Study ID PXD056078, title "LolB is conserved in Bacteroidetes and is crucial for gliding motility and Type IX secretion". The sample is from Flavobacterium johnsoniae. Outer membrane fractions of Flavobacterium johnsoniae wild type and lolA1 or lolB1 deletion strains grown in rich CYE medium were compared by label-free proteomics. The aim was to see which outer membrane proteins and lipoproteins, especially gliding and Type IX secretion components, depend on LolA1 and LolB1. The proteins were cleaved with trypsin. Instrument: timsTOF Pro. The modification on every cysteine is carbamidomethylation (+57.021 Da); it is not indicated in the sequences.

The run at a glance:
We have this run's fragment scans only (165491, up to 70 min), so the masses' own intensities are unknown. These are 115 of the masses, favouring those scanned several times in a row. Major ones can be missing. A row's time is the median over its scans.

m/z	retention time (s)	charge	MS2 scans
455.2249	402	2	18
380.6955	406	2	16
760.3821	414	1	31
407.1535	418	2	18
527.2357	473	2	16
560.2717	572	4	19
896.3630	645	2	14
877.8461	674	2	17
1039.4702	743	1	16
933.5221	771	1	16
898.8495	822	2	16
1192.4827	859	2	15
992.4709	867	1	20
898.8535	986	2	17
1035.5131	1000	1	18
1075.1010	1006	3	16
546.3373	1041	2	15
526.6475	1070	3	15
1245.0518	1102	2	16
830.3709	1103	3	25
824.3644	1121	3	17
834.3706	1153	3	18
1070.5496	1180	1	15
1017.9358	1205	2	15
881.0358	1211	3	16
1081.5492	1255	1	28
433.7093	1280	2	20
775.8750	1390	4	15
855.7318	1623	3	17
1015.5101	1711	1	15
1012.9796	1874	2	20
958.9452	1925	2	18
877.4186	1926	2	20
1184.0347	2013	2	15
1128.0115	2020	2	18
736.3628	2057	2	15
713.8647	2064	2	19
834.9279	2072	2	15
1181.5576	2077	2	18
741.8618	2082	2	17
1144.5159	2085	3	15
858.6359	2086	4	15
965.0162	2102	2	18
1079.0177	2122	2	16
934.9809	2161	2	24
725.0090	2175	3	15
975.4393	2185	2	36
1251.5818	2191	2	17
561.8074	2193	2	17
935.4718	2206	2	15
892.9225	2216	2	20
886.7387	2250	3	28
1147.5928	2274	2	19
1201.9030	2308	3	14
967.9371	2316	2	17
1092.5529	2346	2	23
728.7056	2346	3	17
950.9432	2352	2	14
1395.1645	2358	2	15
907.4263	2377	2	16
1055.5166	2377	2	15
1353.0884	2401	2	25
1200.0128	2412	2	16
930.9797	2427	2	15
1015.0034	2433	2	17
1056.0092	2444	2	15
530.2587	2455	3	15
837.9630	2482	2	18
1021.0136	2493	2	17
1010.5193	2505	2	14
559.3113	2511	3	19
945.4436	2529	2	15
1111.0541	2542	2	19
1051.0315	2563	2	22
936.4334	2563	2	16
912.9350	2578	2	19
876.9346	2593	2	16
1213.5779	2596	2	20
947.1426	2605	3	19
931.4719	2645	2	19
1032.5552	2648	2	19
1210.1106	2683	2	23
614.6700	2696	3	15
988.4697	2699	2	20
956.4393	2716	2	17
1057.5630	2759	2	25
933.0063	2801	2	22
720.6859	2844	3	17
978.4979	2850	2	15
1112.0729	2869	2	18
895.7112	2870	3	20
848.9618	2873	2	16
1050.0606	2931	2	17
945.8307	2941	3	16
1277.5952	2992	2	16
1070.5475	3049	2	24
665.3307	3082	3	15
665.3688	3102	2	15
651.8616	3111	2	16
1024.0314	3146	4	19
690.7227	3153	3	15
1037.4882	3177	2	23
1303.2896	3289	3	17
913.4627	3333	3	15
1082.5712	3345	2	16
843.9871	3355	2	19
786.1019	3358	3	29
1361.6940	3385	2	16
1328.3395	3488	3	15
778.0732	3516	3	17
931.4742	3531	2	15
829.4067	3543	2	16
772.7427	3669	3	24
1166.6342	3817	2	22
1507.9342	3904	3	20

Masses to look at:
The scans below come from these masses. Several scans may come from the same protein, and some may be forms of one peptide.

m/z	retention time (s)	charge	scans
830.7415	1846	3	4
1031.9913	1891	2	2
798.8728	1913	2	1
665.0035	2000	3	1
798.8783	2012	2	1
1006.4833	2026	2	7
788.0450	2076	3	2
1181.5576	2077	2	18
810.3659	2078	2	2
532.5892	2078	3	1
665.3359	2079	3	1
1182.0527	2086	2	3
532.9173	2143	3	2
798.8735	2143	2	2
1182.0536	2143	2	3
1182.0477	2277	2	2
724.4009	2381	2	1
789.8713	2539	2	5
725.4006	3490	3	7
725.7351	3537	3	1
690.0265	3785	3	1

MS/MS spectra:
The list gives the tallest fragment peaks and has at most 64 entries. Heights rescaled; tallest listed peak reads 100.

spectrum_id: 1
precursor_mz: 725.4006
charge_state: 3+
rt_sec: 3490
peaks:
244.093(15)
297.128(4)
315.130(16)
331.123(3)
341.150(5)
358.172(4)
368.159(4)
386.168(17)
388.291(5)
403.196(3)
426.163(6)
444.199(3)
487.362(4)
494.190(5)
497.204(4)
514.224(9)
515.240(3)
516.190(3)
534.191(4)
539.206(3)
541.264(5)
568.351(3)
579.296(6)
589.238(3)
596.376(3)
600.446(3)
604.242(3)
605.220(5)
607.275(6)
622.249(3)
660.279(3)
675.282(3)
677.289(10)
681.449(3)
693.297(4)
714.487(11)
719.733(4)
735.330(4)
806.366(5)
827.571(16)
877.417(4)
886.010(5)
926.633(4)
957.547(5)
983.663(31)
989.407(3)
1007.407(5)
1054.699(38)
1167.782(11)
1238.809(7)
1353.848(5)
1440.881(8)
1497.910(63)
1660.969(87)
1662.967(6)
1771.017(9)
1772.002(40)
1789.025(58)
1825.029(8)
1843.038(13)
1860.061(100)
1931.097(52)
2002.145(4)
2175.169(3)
Ion assignments: 388.291 = y(3), 487.362 = y(4), 600.446 = y(5), 714.487 = y(6), 827.571 = y(7), 926.633 = y(8), 983.663 = y(9), 1054.699 = y(10), 1167.782 = y(11), 1353.848 = y(13), 1440.881 = y(14), 1497.910 = y(15), 1660.969 = y(16), 1789.025 = y(17), 1860.061 = y(18), 1931.097 = y(19), 2002.145 = y(20), 244.093 = b(3), 315.130 = b(4), 386.168 = b(5), 514.224 = b(6), 677.289 = b(7), 1007.407 = b(11), 1771.017 = y(17)-H2O, 1772.002 = y(17)-NH3, 886.010 = y(17)-H2O++, 1843.038 = y(18)-NH3, 957.547 = y(19)-NH3++, 368.159 = b(5)-H2O, 497.204 = b(6)-NH3, 358.172 = a(5), 331.123 = int(GSDA)
Peptide call: DGAAAQYGSDAIAGVINIVLKK [0.99]
Protein: TonB-dependent receptor, plug (Fjoh_1490, A5FJU2)

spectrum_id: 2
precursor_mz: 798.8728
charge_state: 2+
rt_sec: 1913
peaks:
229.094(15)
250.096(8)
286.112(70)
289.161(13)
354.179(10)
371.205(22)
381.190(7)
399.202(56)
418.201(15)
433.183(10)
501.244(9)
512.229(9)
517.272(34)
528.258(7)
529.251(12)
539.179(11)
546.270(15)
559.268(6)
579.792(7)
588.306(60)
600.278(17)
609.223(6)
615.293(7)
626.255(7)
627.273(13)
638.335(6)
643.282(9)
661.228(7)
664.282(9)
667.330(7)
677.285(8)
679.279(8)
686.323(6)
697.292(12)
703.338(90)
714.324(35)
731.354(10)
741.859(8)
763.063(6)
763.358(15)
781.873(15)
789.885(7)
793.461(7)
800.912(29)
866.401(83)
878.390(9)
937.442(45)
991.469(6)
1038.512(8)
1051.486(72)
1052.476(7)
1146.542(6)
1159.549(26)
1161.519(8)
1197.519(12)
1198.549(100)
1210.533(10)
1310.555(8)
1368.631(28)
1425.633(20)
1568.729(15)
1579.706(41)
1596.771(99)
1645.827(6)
Ion assignments: 289.161 = y(2), 418.201 = y(3), 517.272 = y(4), 588.306 = y(5), 703.338 = y(6), 866.401 = y(7), 937.442 = y(8), 1051.486 = y(9), 1198.549 = y(10), 1368.631 = y(12), 741.859 = y(13)++, 229.094 = b(2), 286.112 = b(3), 399.202 = b(4), 546.270 = b(5), 731.354 = b(7), 686.323 = y(6)-NH3, 381.190 = b(4)-H2O, 528.258 = b(5)-H2O, 529.251 = b(5)-NH3, 643.282 = b(6)-NH3, 714.324 = b(7)-NH3, 1161.519 = b(11)-H2O, 371.205 = a(4)
Peptide call: NNGIFNAYN[Deamidated]AVENR [0.99]
Protein: TonB-dependent receptor, plug (Fjoh_1490, A5FJU2)

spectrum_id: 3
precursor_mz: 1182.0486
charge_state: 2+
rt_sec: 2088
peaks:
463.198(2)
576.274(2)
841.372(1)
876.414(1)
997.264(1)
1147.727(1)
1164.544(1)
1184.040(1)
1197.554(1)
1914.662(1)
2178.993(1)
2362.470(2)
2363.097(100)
Ion assignments: 841.372 = y(8), 463.198 = b(4), 576.274 = b(5), 876.414 = b(9), 2363.097 = precursor
Peptide call: NANYISGGVQYGANLSSGSN[Deamidated]NFK [0.25] or NANYISGGVQYGANLSSGSNN[Deamidated]FK [0.25]
Too few site-determining ions to place the modification firmly.
Protein: TonB-dependent receptor, plug (Fjoh_1490, A5FJU2), if the peptide is right

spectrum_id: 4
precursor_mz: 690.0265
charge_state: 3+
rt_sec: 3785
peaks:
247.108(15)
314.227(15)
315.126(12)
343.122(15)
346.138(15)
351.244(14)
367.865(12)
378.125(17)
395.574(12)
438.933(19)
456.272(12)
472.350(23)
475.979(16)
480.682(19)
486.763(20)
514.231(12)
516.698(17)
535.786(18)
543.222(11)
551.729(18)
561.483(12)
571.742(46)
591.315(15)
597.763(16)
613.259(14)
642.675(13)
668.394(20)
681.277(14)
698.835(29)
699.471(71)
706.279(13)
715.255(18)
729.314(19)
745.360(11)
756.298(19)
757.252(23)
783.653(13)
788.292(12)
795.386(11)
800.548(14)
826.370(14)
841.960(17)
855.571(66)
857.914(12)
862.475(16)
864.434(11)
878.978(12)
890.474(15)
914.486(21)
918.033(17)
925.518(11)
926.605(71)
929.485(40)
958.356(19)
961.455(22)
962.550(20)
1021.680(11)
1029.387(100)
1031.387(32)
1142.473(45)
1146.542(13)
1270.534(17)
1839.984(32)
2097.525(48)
Ion assignments: 472.350 = y(4), 699.471 = y(6), 855.571 = y(8), 926.605 = y(9), 841.960 = y(16)++, 315.126 = b(4), 514.231 = b(6), 958.356 = b(10), 1029.387 = b(11), 1142.473 = b(12), 1270.534 = b(14)
Peptide call: DGAAAQYGSDAIAGVINIVLK with a sodium ion in place of a proton (+21.982 Da); the site is not settled [0.90]
Protein: TonB-dependent receptor, plug (Fjoh_1490, A5FJU2)

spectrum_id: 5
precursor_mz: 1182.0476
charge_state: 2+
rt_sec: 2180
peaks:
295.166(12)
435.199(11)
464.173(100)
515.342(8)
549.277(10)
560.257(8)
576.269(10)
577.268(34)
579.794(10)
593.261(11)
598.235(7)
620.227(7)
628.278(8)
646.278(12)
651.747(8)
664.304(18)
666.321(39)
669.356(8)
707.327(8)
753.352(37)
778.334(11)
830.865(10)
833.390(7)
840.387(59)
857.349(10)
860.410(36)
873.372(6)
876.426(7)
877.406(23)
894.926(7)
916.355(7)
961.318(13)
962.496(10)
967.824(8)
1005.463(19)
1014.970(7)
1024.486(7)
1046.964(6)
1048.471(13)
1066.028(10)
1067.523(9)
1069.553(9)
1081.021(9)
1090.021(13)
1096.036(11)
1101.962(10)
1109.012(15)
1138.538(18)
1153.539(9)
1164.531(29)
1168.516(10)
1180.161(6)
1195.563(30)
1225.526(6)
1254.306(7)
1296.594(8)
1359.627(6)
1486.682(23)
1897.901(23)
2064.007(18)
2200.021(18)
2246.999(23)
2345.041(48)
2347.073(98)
Ion assignments: 666.321 = y(6), 753.352 = y(7), 840.387 = y(8), 1067.523 = y(10), 1138.538 = y(11), 1195.563 = y(12), 1486.682 = y(14), 464.173 = b(4), 577.268 = b(5), 664.304 = b(6), 778.334 = b(8), 877.406 = b(9), 1005.463 = b(10), 1168.516 = b(11), 1225.526 = b(12), 1296.594 = b(13), 646.278 = b(6)-H2O
Peptide call: N[Deamidated]ANYISGGVQYGANLSSGSNNFK [0.90] or NAN[Deamidated]YISGGVQYGANLSSGSNNFK [0.10]
Too few site-determining ions to place the modification firmly.
Protein: TonB-dependent receptor, plug (Fjoh_1490, A5FJU2)

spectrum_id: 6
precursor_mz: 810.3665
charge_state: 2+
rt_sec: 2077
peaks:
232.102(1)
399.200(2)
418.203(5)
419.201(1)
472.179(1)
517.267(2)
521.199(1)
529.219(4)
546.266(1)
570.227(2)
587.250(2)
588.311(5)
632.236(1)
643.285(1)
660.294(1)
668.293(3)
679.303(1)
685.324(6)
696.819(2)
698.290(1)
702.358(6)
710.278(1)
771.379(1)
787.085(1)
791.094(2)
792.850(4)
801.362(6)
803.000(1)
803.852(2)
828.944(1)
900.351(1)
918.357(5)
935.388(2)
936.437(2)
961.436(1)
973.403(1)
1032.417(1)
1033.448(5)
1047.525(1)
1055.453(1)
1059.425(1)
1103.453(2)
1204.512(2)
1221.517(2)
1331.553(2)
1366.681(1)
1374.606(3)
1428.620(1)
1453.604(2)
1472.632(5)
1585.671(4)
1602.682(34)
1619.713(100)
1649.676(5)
Ion assignments: nothing assigned
Peptide call: unassigned

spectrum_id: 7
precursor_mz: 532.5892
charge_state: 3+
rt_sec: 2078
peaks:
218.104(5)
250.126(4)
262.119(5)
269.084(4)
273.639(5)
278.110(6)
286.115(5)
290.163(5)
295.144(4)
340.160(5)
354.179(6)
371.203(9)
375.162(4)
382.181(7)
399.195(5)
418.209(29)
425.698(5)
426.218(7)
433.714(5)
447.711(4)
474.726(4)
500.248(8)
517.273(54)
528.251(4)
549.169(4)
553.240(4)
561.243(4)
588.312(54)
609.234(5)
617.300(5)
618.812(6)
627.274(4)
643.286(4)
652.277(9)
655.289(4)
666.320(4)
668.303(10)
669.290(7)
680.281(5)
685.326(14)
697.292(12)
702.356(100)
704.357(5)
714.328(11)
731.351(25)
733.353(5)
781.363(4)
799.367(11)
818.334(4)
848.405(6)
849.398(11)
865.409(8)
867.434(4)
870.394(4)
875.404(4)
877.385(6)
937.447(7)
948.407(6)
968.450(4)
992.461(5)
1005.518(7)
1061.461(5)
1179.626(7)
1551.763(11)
Compared with scan 2, this peptide measures about 0.99 Da lighter. Shared peaks include that scan's b(3), b(4), b(7), y(3), y(4) and y(5). Moved by the same mass: scan 2's y(6) to 702.356, y(7) to 865.409.
Ion assignments: 418.209 = y(3), 517.273 = y(4), 588.312 = y(5), 702.356 = y(6), 865.409 = y(7), 286.115 = b(3), 399.195 = b(4), 731.351 = b(7), 500.248 = y(4)-NH3, 685.326 = y(6)-NH3, 848.405 = y(7)-NH3, 269.084 = b(3)-NH3, 528.251 = b(5)-H2O, 643.286 = b(6)-NH3, 714.328 = b(7)-NH3, 877.385 = b(8)-NH3, 371.203 = a(4), 262.119 = int(FN)
Peptide call: NNGIFNAYNAVENR [0.99]
Protein: TonB-dependent receptor, plug (Fjoh_1490, A5FJU2)

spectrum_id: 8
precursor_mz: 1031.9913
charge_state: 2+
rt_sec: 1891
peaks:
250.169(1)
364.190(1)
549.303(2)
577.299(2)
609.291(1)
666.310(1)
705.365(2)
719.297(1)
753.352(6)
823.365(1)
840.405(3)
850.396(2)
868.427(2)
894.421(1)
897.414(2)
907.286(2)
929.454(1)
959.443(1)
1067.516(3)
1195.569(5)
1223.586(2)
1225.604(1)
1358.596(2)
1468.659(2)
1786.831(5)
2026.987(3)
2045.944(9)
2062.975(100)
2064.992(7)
Relative to scan 5, this peptide measures about 300.11 Da lighter. The peaks in common include that scan's y(6), y(7), y(10) and y(12). Moved by the same mass: scan 5's b(6) to 364.190 (b(3) here), b(9) to 577.299 (b(6) here), b(10) to 705.365 (b(7) here).
Ion assignments: 609.291 = y(5), 666.310 = y(6), 753.352 = y(7), 1067.516 = y(10), 1195.569 = y(12), 850.396 = y(17)++, 1786.831 = y(18), 364.190 = b(3), 577.299 = b(6), 705.365 = b(7), 868.427 = b(8), 1223.586 = b(12), 823.365 = y(8)-NH3, 1468.659 = y(14)-H2O, 549.303 = a(6), 2062.975 = precursor
Peptide call: YISGGVQYGANLSSGSNNFK [0.99]
Protein: TonB-dependent receptor, plug (Fjoh_1490, A5FJU2)

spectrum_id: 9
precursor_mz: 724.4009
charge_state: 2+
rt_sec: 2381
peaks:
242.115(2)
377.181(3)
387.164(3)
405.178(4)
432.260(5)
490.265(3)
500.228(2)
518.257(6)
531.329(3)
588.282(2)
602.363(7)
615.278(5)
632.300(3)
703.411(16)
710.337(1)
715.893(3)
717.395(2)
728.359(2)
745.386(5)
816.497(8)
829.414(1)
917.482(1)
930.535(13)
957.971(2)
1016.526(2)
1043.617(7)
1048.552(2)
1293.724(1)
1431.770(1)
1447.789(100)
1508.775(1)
Ion assignments: 432.260 = y(4), 531.329 = y(5), 602.363 = y(6), 703.411 = y(7), 816.497 = y(8), 930.535 = y(9), 1043.617 = y(10), 1293.724 = y(12), 242.115 = b(3), 405.178 = b(4), 518.257 = b(5), 632.300 = b(6), 745.386 = b(7), 917.482 = b(9), 1016.526 = b(10), 387.164 = b(4)-H2O, 615.278 = b(6)-NH3, 728.359 = b(7)-NH3, 829.414 = b(8)-NH3, 377.181 = a(4), 490.265 = a(5), 717.395 = a(7), 715.893 = precursor-NH3++, 1447.789 = precursor
Peptide call: PGSYLNLTAVGVTR [0.99]
Protein: TonB-dependent receptor, plug (Fjoh_1490, A5FJU2)

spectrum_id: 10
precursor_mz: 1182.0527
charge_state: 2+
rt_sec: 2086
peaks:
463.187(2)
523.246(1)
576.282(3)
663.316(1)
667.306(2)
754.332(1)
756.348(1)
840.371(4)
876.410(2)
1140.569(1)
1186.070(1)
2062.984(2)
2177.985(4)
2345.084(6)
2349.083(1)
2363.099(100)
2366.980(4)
Ion assignments: 523.246 = y(4), 667.306 = y(6), 754.332 = y(7), 2177.985 = y(21), 463.187 = b(4), 576.282 = b(5), 663.316 = b(6), 876.410 = b(9)
Peptide call: NANYISGGVQYGANLSSGSN[Deamidated]NFK [0.45] or NANYISGGVQYGANLSSGSNN[Deamidated]FK [0.40]
Too few site-determining ions to place the modification firmly.
Protein: TonB-dependent receptor, plug (Fjoh_1490, A5FJU2)

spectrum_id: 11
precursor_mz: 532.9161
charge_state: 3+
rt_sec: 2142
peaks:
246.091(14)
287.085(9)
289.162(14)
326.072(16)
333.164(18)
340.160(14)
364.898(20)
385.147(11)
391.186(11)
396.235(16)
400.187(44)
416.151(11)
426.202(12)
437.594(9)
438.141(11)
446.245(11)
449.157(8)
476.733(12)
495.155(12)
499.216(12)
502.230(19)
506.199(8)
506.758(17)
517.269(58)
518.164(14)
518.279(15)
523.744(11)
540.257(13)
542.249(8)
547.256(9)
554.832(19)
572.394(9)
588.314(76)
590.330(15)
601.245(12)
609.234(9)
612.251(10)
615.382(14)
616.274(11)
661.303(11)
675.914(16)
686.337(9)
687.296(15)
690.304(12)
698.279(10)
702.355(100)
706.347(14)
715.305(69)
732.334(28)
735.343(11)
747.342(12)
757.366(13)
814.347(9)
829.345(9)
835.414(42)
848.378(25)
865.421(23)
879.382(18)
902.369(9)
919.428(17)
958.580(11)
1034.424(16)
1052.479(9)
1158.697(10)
Same neutral mass as scan 2, in a different charge state, but 4 min later. A modification may sit on another residue here, which would move the fragments between the two sites. The peaks in common include scan 2's y(2), y(4) and y(5).
Ion assignments: 289.162 = y(2), 517.269 = y(4), 588.314 = y(5), 702.355 = y(6), 865.421 = y(7), 400.187 = b(4), 547.256 = b(5), 661.303 = b(6), 732.334 = b(7), 848.378 = y(7)-NH3, 919.428 = y(8)-NH3, 715.305 = b(7)-NH3, 446.245 = int(IFNA)
Peptide call: NN[Deamidated]GIFNAYNAVENR [0.80] or N[Deamidated]NGIFNAYNAVENR [0.20]
Too few site-determining ions to place the modification firmly.
Protein: TonB-dependent receptor, plug (Fjoh_1490, A5FJU2)

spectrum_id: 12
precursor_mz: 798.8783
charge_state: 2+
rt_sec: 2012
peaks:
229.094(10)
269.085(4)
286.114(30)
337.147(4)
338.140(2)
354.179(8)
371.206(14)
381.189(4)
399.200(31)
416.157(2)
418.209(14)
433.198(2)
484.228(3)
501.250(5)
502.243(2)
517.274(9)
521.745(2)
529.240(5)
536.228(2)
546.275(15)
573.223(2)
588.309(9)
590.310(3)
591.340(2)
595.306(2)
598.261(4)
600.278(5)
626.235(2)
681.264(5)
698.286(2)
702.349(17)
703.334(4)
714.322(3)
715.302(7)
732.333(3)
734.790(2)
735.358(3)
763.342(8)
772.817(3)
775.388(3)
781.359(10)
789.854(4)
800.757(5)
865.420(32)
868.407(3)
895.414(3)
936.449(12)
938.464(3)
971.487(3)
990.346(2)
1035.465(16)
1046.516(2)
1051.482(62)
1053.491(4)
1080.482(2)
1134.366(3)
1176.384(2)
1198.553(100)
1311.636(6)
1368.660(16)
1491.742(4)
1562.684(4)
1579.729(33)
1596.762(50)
Same precursor as scan 2, but 2 min later. A modification may sit on another residue here, which would move the fragments between the two sites. The peaks in common include scan 2's b(3), b(4), y(3), y(4), y(5), y(9), y(10) and y(12).
Ion assignments: 418.209 = y(3), 517.274 = y(4), 588.309 = y(5), 702.349 = y(6), 865.420 = y(7), 936.449 = y(8), 1051.482 = y(9), 1198.553 = y(10), 1311.636 = y(11), 1368.660 = y(12), 229.094 = b(2), 286.114 = b(3), 399.200 = b(4), 732.333 = b(7), 1080.482 = b(10), 381.189 = b(4)-H2O, 529.240 = b(5)-NH3, 714.322 = b(7)-H2O, 715.302 = b(7)-NH3, 371.206 = a(4)
Peptide call: NNGIFN[Deamidated]AYNAVENR [0.99]
Protein: TonB-dependent receptor, plug (Fjoh_1490, A5FJU2)

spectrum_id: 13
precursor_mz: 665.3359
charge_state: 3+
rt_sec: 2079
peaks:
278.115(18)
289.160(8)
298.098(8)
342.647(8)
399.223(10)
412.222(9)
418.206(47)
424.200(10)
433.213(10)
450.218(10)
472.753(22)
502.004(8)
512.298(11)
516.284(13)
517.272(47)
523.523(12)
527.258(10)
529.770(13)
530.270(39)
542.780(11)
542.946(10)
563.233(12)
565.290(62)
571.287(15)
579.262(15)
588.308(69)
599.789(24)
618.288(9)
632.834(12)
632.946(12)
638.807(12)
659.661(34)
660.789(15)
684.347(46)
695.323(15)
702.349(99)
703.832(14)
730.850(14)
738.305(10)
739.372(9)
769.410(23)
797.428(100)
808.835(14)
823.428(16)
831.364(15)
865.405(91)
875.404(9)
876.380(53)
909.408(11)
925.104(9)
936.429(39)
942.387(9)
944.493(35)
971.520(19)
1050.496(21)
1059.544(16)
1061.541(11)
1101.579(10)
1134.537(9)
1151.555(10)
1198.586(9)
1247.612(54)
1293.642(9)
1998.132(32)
Against scan 12, the neutral mass is about 397.24 Da heavier. Shared peaks include scan 12's y(3), y(4), y(5), y(6) and y(7).
Ion assignments: 289.160 = y(2), 418.206 = y(3), 517.272 = y(4), 588.308 = y(5), 702.349 = y(6), 865.405 = y(7), 433.213 = y(7)++, 1050.496 = y(9), 512.298 = b(5), 684.347 = b(7), 797.428 = b(8), 399.223 = b(8)++, 944.493 = b(9), 472.753 = b(9)++, 529.770 = b(10)++, 565.290 = b(11)++, 703.832 = b(13)++, 739.372 = b(14)++, 571.287 = y(5)-NH3, 424.200 = y(7)-H2O++, 1293.642 = y(11)-NH3, 695.323 = b(13)-NH3++, 730.850 = b(14)-NH3++, 659.661 = precursor-NH3+++, 278.115 = int(YN)
Peptide call: AGIRNN[Deamidated]GIFNAYNAVENR [0.85] or AGIRN[Deamidated]NGIFNAYNAVENR [0.05]
Too few site-determining ions to place the modification firmly.
Protein: TonB-dependent receptor, plug (Fjoh_1490, A5FJU2)

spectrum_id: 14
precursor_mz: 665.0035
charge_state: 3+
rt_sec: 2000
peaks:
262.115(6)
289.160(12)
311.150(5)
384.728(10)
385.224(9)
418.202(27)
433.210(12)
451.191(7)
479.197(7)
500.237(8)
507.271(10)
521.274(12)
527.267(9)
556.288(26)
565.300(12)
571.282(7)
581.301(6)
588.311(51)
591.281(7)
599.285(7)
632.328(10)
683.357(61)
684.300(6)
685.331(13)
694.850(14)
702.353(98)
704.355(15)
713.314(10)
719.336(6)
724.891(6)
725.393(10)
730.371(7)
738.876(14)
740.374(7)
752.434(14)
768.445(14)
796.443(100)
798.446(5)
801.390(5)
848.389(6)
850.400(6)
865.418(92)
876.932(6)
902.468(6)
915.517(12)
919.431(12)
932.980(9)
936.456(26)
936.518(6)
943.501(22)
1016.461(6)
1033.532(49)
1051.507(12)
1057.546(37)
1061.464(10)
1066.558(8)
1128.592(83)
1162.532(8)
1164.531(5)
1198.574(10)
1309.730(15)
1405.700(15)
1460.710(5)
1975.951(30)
Against scan 13, the neutral mass is about 1.00 Da lighter. The peaks in common include that scan's y(2), y(3), y(5), y(6), y(7) and y(7)++. Moved by the same mass, divided by the ion's charge: scan 13's b(7) to 683.357, b(8) to 796.443, b(9) to 943.501, b(14)++ to 738.876.
Ion assignments: 289.160 = y(2), 418.202 = y(3), 588.311 = y(5), 702.353 = y(6), 865.418 = y(7), 433.210 = y(7)++, 936.456 = y(8), 599.285 = y(10)++, 932.980 = y(16)++, 683.357 = b(7), 796.443 = b(8), 943.501 = b(9), 1057.546 = b(10), 1128.592 = b(11), 1405.700 = b(13), 738.876 = b(14)++, 571.282 = y(5)-NH3, 685.331 = y(6)-NH3, 848.389 = y(7)-NH3, 919.431 = y(8)-NH3, 556.288 = b(11)-NH3++, 694.850 = b(13)-NH3++, 768.445 = a(8), 915.517 = a(9)
Peptide call: AGIRNNGIFNAYNAVENR [0.99]
Protein: TonB-dependent receptor, plug (Fjoh_1490, A5FJU2)

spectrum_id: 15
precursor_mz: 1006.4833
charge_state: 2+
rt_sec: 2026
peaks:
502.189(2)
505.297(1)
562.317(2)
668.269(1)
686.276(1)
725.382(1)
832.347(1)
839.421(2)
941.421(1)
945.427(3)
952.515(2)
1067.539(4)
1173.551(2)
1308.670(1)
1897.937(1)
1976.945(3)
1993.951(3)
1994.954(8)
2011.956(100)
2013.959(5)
Ion assignments: 505.297 = y(5), 562.317 = y(6), 725.382 = y(7), 839.421 = y(8), 952.515 = y(9), 1067.539 = y(10), 1308.670 = y(12), 1897.937 = y(18), 502.189 = b(6), 832.347 = b(9), 945.427 = b(10), 1173.551 = b(12), 686.276 = b(8)-H2O, 2011.956 = precursor
Peptide call: GGSDGQTTQIDLNYGTSLGK [0.99]
Protein: TonB-dependent receptor, plug (Fjoh_1490, A5FJU2)

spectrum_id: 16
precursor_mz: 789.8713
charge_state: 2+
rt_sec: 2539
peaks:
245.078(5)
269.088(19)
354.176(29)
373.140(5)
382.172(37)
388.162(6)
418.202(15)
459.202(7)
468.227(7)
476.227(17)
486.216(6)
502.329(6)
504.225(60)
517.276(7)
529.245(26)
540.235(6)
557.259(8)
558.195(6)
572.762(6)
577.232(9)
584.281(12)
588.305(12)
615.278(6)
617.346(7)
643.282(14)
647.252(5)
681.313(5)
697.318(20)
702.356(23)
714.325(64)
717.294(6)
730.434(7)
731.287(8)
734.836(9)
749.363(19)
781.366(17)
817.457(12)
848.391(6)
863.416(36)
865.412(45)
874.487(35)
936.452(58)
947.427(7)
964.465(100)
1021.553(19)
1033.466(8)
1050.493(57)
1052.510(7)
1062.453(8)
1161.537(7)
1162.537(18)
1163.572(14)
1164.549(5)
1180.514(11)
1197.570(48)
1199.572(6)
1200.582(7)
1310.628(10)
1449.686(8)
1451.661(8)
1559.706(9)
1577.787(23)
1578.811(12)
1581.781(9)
Ion assignments: 418.202 = y(3), 517.276 = y(4), 588.305 = y(5), 702.356 = y(6), 865.412 = y(7), 936.452 = y(8), 1050.493 = y(9), 1197.570 = y(10), 1310.628 = y(11), 269.088 = b(3), 382.172 = b(4), 529.245 = b(5), 643.282 = b(6), 714.325 = b(7), 1062.453 = b(10), 1161.537 = b(11), 848.391 = y(7)-NH3, 1033.466 = y(9)-NH3, 354.176 = a(4), 781.366 = precursor-NH3++
Peptide call: N[Ammonia-loss]NGIFNAYNAVENR [0.35] or NN[Ammonia-loss]GIFNAYNAVENR [0.35]
Too few site-determining ions to place the modification firmly.
Protein: TonB-dependent receptor, plug (Fjoh_1490, A5FJU2), if the peptide is right

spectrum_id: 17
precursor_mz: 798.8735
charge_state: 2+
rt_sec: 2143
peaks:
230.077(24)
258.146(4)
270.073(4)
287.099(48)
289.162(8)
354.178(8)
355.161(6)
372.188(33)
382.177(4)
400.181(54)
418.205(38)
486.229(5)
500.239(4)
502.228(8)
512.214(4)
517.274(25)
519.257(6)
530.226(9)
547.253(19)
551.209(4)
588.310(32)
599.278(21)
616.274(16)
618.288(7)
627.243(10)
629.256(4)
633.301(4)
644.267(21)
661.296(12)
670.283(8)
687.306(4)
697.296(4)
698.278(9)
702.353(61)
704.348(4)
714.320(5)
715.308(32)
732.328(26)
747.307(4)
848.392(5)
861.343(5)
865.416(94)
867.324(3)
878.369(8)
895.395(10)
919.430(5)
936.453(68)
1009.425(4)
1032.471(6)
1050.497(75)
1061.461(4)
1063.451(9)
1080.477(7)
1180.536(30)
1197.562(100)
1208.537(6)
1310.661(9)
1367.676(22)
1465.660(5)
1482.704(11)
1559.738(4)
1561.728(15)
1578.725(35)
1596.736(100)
Same precursor as scan 2, but 4 min later. A modification may sit on another residue here, which would move the fragments between the two sites. The peaks in common include that scan's y(2), y(3), y(4) and y(5).
Ion assignments: 289.162 = y(2), 418.205 = y(3), 517.274 = y(4), 588.310 = y(5), 702.353 = y(6), 865.416 = y(7), 936.453 = y(8), 1050.497 = y(9), 1197.562 = y(10), 1310.661 = y(11), 1367.676 = y(12), 1482.704 = y(13), 230.077 = b(2), 287.099 = b(3), 400.181 = b(4), 547.253 = b(5), 661.296 = b(6), 732.328 = b(7), 895.395 = b(8), 1080.477 = b(10), 848.392 = y(7)-NH3, 919.430 = y(8)-NH3, 1180.536 = y(10)-NH3, 1465.660 = y(13)-NH3, 270.073 = b(3)-NH3, 382.177 = b(4)-H2O, 530.226 = b(5)-NH3, 644.267 = b(6)-NH3, 714.320 = b(7)-H2O, 715.308 = b(7)-NH3, 878.369 = b(8)-NH3, 1063.451 = b(10)-NH3, 372.188 = a(4), 519.257 = a(5), 633.301 = a(6), 1596.736 = precursor
Peptide call: NN[Deamidated]GIFNAYNAVENR [0.95]
Protein: TonB-dependent receptor, plug (Fjoh_1490, A5FJU2)

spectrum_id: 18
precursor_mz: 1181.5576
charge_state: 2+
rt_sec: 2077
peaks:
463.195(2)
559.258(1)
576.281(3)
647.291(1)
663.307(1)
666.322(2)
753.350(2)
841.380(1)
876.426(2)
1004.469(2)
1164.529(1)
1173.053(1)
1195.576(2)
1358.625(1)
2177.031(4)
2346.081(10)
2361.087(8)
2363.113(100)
Compared with scan 5, this peptide measures about 0.98 Da lighter. Shared peaks include scan 5's y(6), y(7) and y(12). Shifted by that mass: scan 5's b(4) to 463.195, b(5) to 576.281, b(9) to 876.426, b(10) to 1004.469.
Ion assignments: 666.322 = y(6), 753.350 = y(7), 1195.576 = y(12), 1358.625 = y(13), 2177.031 = y(21), 463.195 = b(4), 576.281 = b(5), 663.307 = b(6), 876.426 = b(9), 1004.469 = b(10), 559.258 = b(5)-NH3, 1173.053 = precursor-NH3++
Peptide call: NANYISGGVQYGANLSSGSNNFK [0.90]
Protein: TonB-dependent receptor, plug (Fjoh_1490, A5FJU2)

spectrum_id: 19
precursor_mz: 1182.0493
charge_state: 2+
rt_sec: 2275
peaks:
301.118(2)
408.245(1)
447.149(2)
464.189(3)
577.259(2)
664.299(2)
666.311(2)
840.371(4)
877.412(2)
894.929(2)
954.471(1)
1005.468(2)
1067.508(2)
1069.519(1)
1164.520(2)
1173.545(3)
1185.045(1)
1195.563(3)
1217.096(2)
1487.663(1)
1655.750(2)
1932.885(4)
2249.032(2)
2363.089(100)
The same precursor as scan 5, but 2 min later. A modification may sit on another residue here, which would move the fragments between the two sites. Recurring here: scan 5's b(5), b(6), b(9), b(10), y(6), y(8), y(10) and y(12).
Ion assignments: 666.311 = y(6), 840.371 = y(8), 1067.508 = y(10), 1195.563 = y(12), 2249.032 = y(22), 301.118 = b(3), 577.259 = b(5), 664.299 = b(6), 877.412 = b(9), 1005.468 = b(10), 447.149 = b(4)-NH3, 1173.545 = precursor-NH3++, 2363.089 = precursor
Peptide call: NAN[Deamidated]YISGGVQYGANLSSGSNNFK [0.50] or N[Deamidated]ANYISGGVQYGANLSSGSNNFK [0.35]
Too few site-determining ions to place the modification firmly.
Protein: TonB-dependent receptor, plug (Fjoh_1490, A5FJU2)

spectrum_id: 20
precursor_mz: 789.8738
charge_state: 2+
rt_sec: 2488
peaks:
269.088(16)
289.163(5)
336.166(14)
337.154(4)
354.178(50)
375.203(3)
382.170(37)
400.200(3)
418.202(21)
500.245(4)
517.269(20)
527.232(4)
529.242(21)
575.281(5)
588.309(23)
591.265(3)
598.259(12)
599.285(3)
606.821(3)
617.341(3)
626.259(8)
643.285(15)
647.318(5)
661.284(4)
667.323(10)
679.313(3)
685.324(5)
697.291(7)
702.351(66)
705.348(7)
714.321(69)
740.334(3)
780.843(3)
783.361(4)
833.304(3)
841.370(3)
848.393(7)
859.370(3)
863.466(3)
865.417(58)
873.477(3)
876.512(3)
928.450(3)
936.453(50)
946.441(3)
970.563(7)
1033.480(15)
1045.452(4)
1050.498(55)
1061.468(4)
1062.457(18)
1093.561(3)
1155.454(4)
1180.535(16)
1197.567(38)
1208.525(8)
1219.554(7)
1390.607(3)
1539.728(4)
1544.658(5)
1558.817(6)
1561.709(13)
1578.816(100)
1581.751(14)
Ion assignments: 289.163 = y(2), 418.202 = y(3), 517.269 = y(4), 588.309 = y(5), 702.351 = y(6), 865.417 = y(7), 936.453 = y(8), 1050.498 = y(9), 1197.567 = y(10), 599.285 = y(10)++, 269.088 = b(3), 382.170 = b(4), 529.242 = b(5), 643.285 = b(6), 714.321 = b(7), 1062.457 = b(10), 400.200 = y(3)-H2O, 500.245 = y(4)-NH3, 685.324 = y(6)-NH3, 848.393 = y(7)-NH3, 1033.480 = y(9)-NH3, 1180.535 = y(10)-NH3, 647.318 = y(11)-NH3++, 626.259 = b(6)-NH3, 697.291 = b(7)-NH3, 859.370 = b(8)-H2O, 1045.452 = b(10)-NH3, 354.178 = a(4), 375.203 = int(IFN)
Peptide call: N[Ammonia-loss]NGIFNAYNAVENR [0.35] or NN[Ammonia-loss]GIFNAYNAVENR [0.35]
Too few site-determining ions to place the modification firmly.
Protein: TonB-dependent receptor, plug (Fjoh_1490, A5FJU2), if the peptide is right

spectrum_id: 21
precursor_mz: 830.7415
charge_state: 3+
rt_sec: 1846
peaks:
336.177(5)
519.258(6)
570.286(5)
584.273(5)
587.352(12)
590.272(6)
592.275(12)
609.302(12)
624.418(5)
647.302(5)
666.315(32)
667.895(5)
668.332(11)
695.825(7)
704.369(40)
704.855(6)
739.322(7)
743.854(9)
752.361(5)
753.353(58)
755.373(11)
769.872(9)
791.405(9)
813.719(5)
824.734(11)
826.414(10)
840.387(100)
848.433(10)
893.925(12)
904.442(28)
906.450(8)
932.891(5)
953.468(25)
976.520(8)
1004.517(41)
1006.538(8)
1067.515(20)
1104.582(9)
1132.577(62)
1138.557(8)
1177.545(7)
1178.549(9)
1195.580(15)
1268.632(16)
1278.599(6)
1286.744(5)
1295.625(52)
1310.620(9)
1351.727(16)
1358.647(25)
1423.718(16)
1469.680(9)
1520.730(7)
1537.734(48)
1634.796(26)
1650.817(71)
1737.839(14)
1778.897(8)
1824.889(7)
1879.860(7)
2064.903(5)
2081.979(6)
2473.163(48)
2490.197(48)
Against scan 18, the neutral mass is about 128.10 Da heavier. Shared peaks include scan 18's y(6), y(7), y(12) and y(13). Shifted by that mass: scan 18's b(5) to 704.369 (b(6) here), b(6) to 791.405 (b(7) here), b(9) to 1004.517 (b(10) here), b(10) to 1132.577 (b(11) here).
Ion assignments: 609.302 = y(5), 666.315 = y(6), 753.353 = y(7), 840.387 = y(8), 953.468 = y(9), 1067.515 = y(10), 1138.557 = y(11), 1195.580 = y(12), 1358.647 = y(13), 743.854 = y(14)++, 893.925 = y(18)++, 704.369 = b(6), 791.405 = b(7), 848.433 = b(8), 1004.517 = b(10), 1132.577 = b(11), 1295.625 = b(12), 1423.718 = b(14), 1537.734 = b(15), 1650.817 = b(16), 1737.839 = b(17), 1824.889 = b(18), 592.275 = y(5)-NH3, 1177.545 = y(12)-H2O, 1178.549 = y(12)-NH3, 1469.680 = y(14)-NH3, 1278.599 = b(12)-NH3, 668.332 = b(13)-NH3++, 1520.730 = b(15)-NH3, 904.442 = b(18)-NH3++, 976.520 = a(10), 1104.582 = a(11), 824.734 = precursor-H2O+++, 2490.197 = precursor
Peptide call: KNANYISGGVQYGANLSSGSNNFK [0.99]
Protein: TonB-dependent receptor, plug (Fjoh_1490, A5FJU2)

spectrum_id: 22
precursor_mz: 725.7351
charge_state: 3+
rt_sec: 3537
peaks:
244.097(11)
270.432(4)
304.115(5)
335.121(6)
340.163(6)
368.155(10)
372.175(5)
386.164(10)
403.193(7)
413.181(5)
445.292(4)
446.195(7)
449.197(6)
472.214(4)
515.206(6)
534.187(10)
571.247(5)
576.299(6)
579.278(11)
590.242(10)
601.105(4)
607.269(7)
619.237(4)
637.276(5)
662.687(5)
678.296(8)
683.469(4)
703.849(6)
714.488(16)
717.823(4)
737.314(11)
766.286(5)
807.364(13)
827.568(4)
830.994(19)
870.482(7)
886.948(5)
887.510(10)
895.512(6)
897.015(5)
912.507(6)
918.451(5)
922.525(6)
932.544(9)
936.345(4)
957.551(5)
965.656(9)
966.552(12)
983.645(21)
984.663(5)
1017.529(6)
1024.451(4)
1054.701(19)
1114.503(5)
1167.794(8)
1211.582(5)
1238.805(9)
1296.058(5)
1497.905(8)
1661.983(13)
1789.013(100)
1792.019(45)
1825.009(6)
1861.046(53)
Ion assignments: 714.488 = y(6), 827.568 = y(7), 983.645 = y(9), 1054.701 = y(10), 1167.794 = y(11), 1238.805 = y(12), 1497.905 = y(15), 830.994 = y(16)++, 1789.013 = y(17), 244.097 = b(3), 386.164 = b(5), 957.551 = y(19)-NH3++, 368.155 = b(5)-H2O
Peptide call: DGAAAQYGSDAIAGVINIVLKK picked at isotope +1 [0.75] or DGAAAQ[Deamidated]YGSDAIAGVINIVLKK [0.15]
Deamidation and a 13C precursor both add about 1 Da.
Protein: TonB-dependent receptor, plug (Fjoh_1490, A5FJU2)

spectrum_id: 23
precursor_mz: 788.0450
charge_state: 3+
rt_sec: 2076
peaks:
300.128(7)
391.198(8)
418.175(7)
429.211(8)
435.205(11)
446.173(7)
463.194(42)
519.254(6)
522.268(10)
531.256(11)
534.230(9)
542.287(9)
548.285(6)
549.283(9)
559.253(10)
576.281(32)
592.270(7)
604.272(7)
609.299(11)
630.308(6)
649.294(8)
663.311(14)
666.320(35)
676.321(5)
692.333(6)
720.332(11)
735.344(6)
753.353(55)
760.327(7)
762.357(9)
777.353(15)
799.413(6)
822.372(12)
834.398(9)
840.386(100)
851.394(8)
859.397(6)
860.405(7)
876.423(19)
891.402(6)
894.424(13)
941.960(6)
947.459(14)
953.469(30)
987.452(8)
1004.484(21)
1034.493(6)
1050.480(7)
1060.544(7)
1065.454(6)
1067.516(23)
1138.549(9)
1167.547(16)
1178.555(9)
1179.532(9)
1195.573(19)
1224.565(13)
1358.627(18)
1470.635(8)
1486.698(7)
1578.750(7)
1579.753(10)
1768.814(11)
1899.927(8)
Same neutral mass as scan 18, at another charge and at about the same time. Recurring here: scan 18's b(5), b(6), b(9), b(10), y(6), y(7), y(12) and y(13).
Ion assignments: 522.268 = y(4), 609.299 = y(5), 666.320 = y(6), 753.353 = y(7), 840.386 = y(8), 953.469 = y(9), 1067.516 = y(10), 1138.549 = y(11), 1195.573 = y(12), 1358.627 = y(13), 1486.698 = y(14), 1899.927 = y(19), 300.128 = b(3), 463.194 = b(4), 576.281 = b(5), 663.311 = b(6), 720.332 = b(7), 777.353 = b(8), 876.423 = b(9), 1004.484 = b(10), 1167.547 = b(11), 1224.565 = b(12), 391.198 = y(3)-NH3, 592.270 = y(5)-NH3, 649.294 = y(6)-NH3, 735.344 = y(7)-H2O, 822.372 = y(8)-H2O, 1050.480 = y(10)-NH3, 1178.555 = y(12)-NH3, 1768.814 = y(18)-H2O, 941.960 = y(19)-NH3++, 559.253 = b(5)-NH3, 760.327 = b(8)-NH3, 859.397 = b(9)-NH3, 987.452 = b(10)-NH3, 548.285 = a(5), 692.333 = a(7)
Peptide call: NANYISGGVQYGANLSSGSNNFK [0.99]
Protein: TonB-dependent receptor, plug (Fjoh_1490, A5FJU2)

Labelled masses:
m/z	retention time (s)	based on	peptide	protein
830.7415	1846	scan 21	KNANYISGGVQYGANLSSGSNNFK	TonB-dependent receptor, plug (A5FJU2)
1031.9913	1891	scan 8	YISGGVQYGANLSSGSNNFK	TonB-dependent receptor, plug (A5FJU2)
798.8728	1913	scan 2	NNGIFNAYN[Deamidated]AVENR	TonB-dependent receptor, plug (A5FJU2)
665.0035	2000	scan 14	AGIRNNGIFNAYNAVENR	TonB-dependent receptor, plug (A5FJU2)
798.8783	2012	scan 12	NNGIFN[Deamidated]AYNAVENR	TonB-dependent receptor, plug (A5FJU2)
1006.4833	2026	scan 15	GGSDGQTTQIDLNYGTSLGK	TonB-dependent receptor, plug (A5FJU2)
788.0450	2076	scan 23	NANYISGGVQYGANLSSGSNNFK	TonB-dependent receptor, plug (A5FJU2)
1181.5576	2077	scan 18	NANYISGGVQYGANLSSGSNNFK	TonB-dependent receptor, plug (A5FJU2)
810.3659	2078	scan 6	unknown	-
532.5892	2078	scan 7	NNGIFNAYNAVENR	TonB-dependent receptor, plug (A5FJU2)
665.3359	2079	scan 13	AGIRNN[Deamidated]GIFNAYNAVENR (site uncertain)	TonB-dependent receptor, plug (A5FJU2)
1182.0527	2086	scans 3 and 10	NANYISGGVQYGANLSSGSN[Deamidated]NFK (site uncertain)	TonB-dependent receptor, plug (A5FJU2)
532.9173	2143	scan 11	NN[Deamidated]GIFNAYNAVENR (site uncertain)	TonB-dependent receptor, plug (A5FJU2)
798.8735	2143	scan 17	NN[Deamidated]GIFNAYNAVENR	TonB-dependent receptor, plug (A5FJU2)
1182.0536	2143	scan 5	N[Deamidated]ANYISGGVQYGANLSSGSNNFK (site uncertain)	TonB-dependent receptor, plug (A5FJU2)
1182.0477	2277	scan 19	NAN[Deamidated]YISGGVQYGANLSSGSNNFK (site uncertain)	TonB-dependent receptor, plug (A5FJU2)
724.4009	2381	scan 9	PGSYLNLTAVGVTR	TonB-dependent receptor, plug (A5FJU2)
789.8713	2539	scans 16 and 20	N[Ammonia-loss]NGIFNAYNAVENR (only a guess)	TonB-dependent receptor, plug (A5FJU2), if the peptide is right
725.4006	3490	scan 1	DGAAAQYGSDAIAGVINIVLKK	TonB-dependent receptor, plug (A5FJU2)
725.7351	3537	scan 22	DGAAAQYGSDAIAGVINIVLKK picked at isotope +1 (uncertain)	TonB-dependent receptor, plug (A5FJU2)
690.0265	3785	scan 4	DGAAAQYGSDAIAGVINIVLK plus a sodium ion in place of a proton (+21.982 Da), site not determined	TonB-dependent receptor, plug (A5FJU2)

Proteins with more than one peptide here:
- Scans 1, 2, 4, 5, 7, 8, 9, 10, 11, 12, 13, 14, 15, 17, 18, 19, 21, 22 and 23: 9 peptides of TonB-dependent receptor, plug (Fjoh_1490, A5FJU2). These scans cover residues 157-235 and 241-258 of its 948 residues. Scans 3, 16 and 20 may belong here too.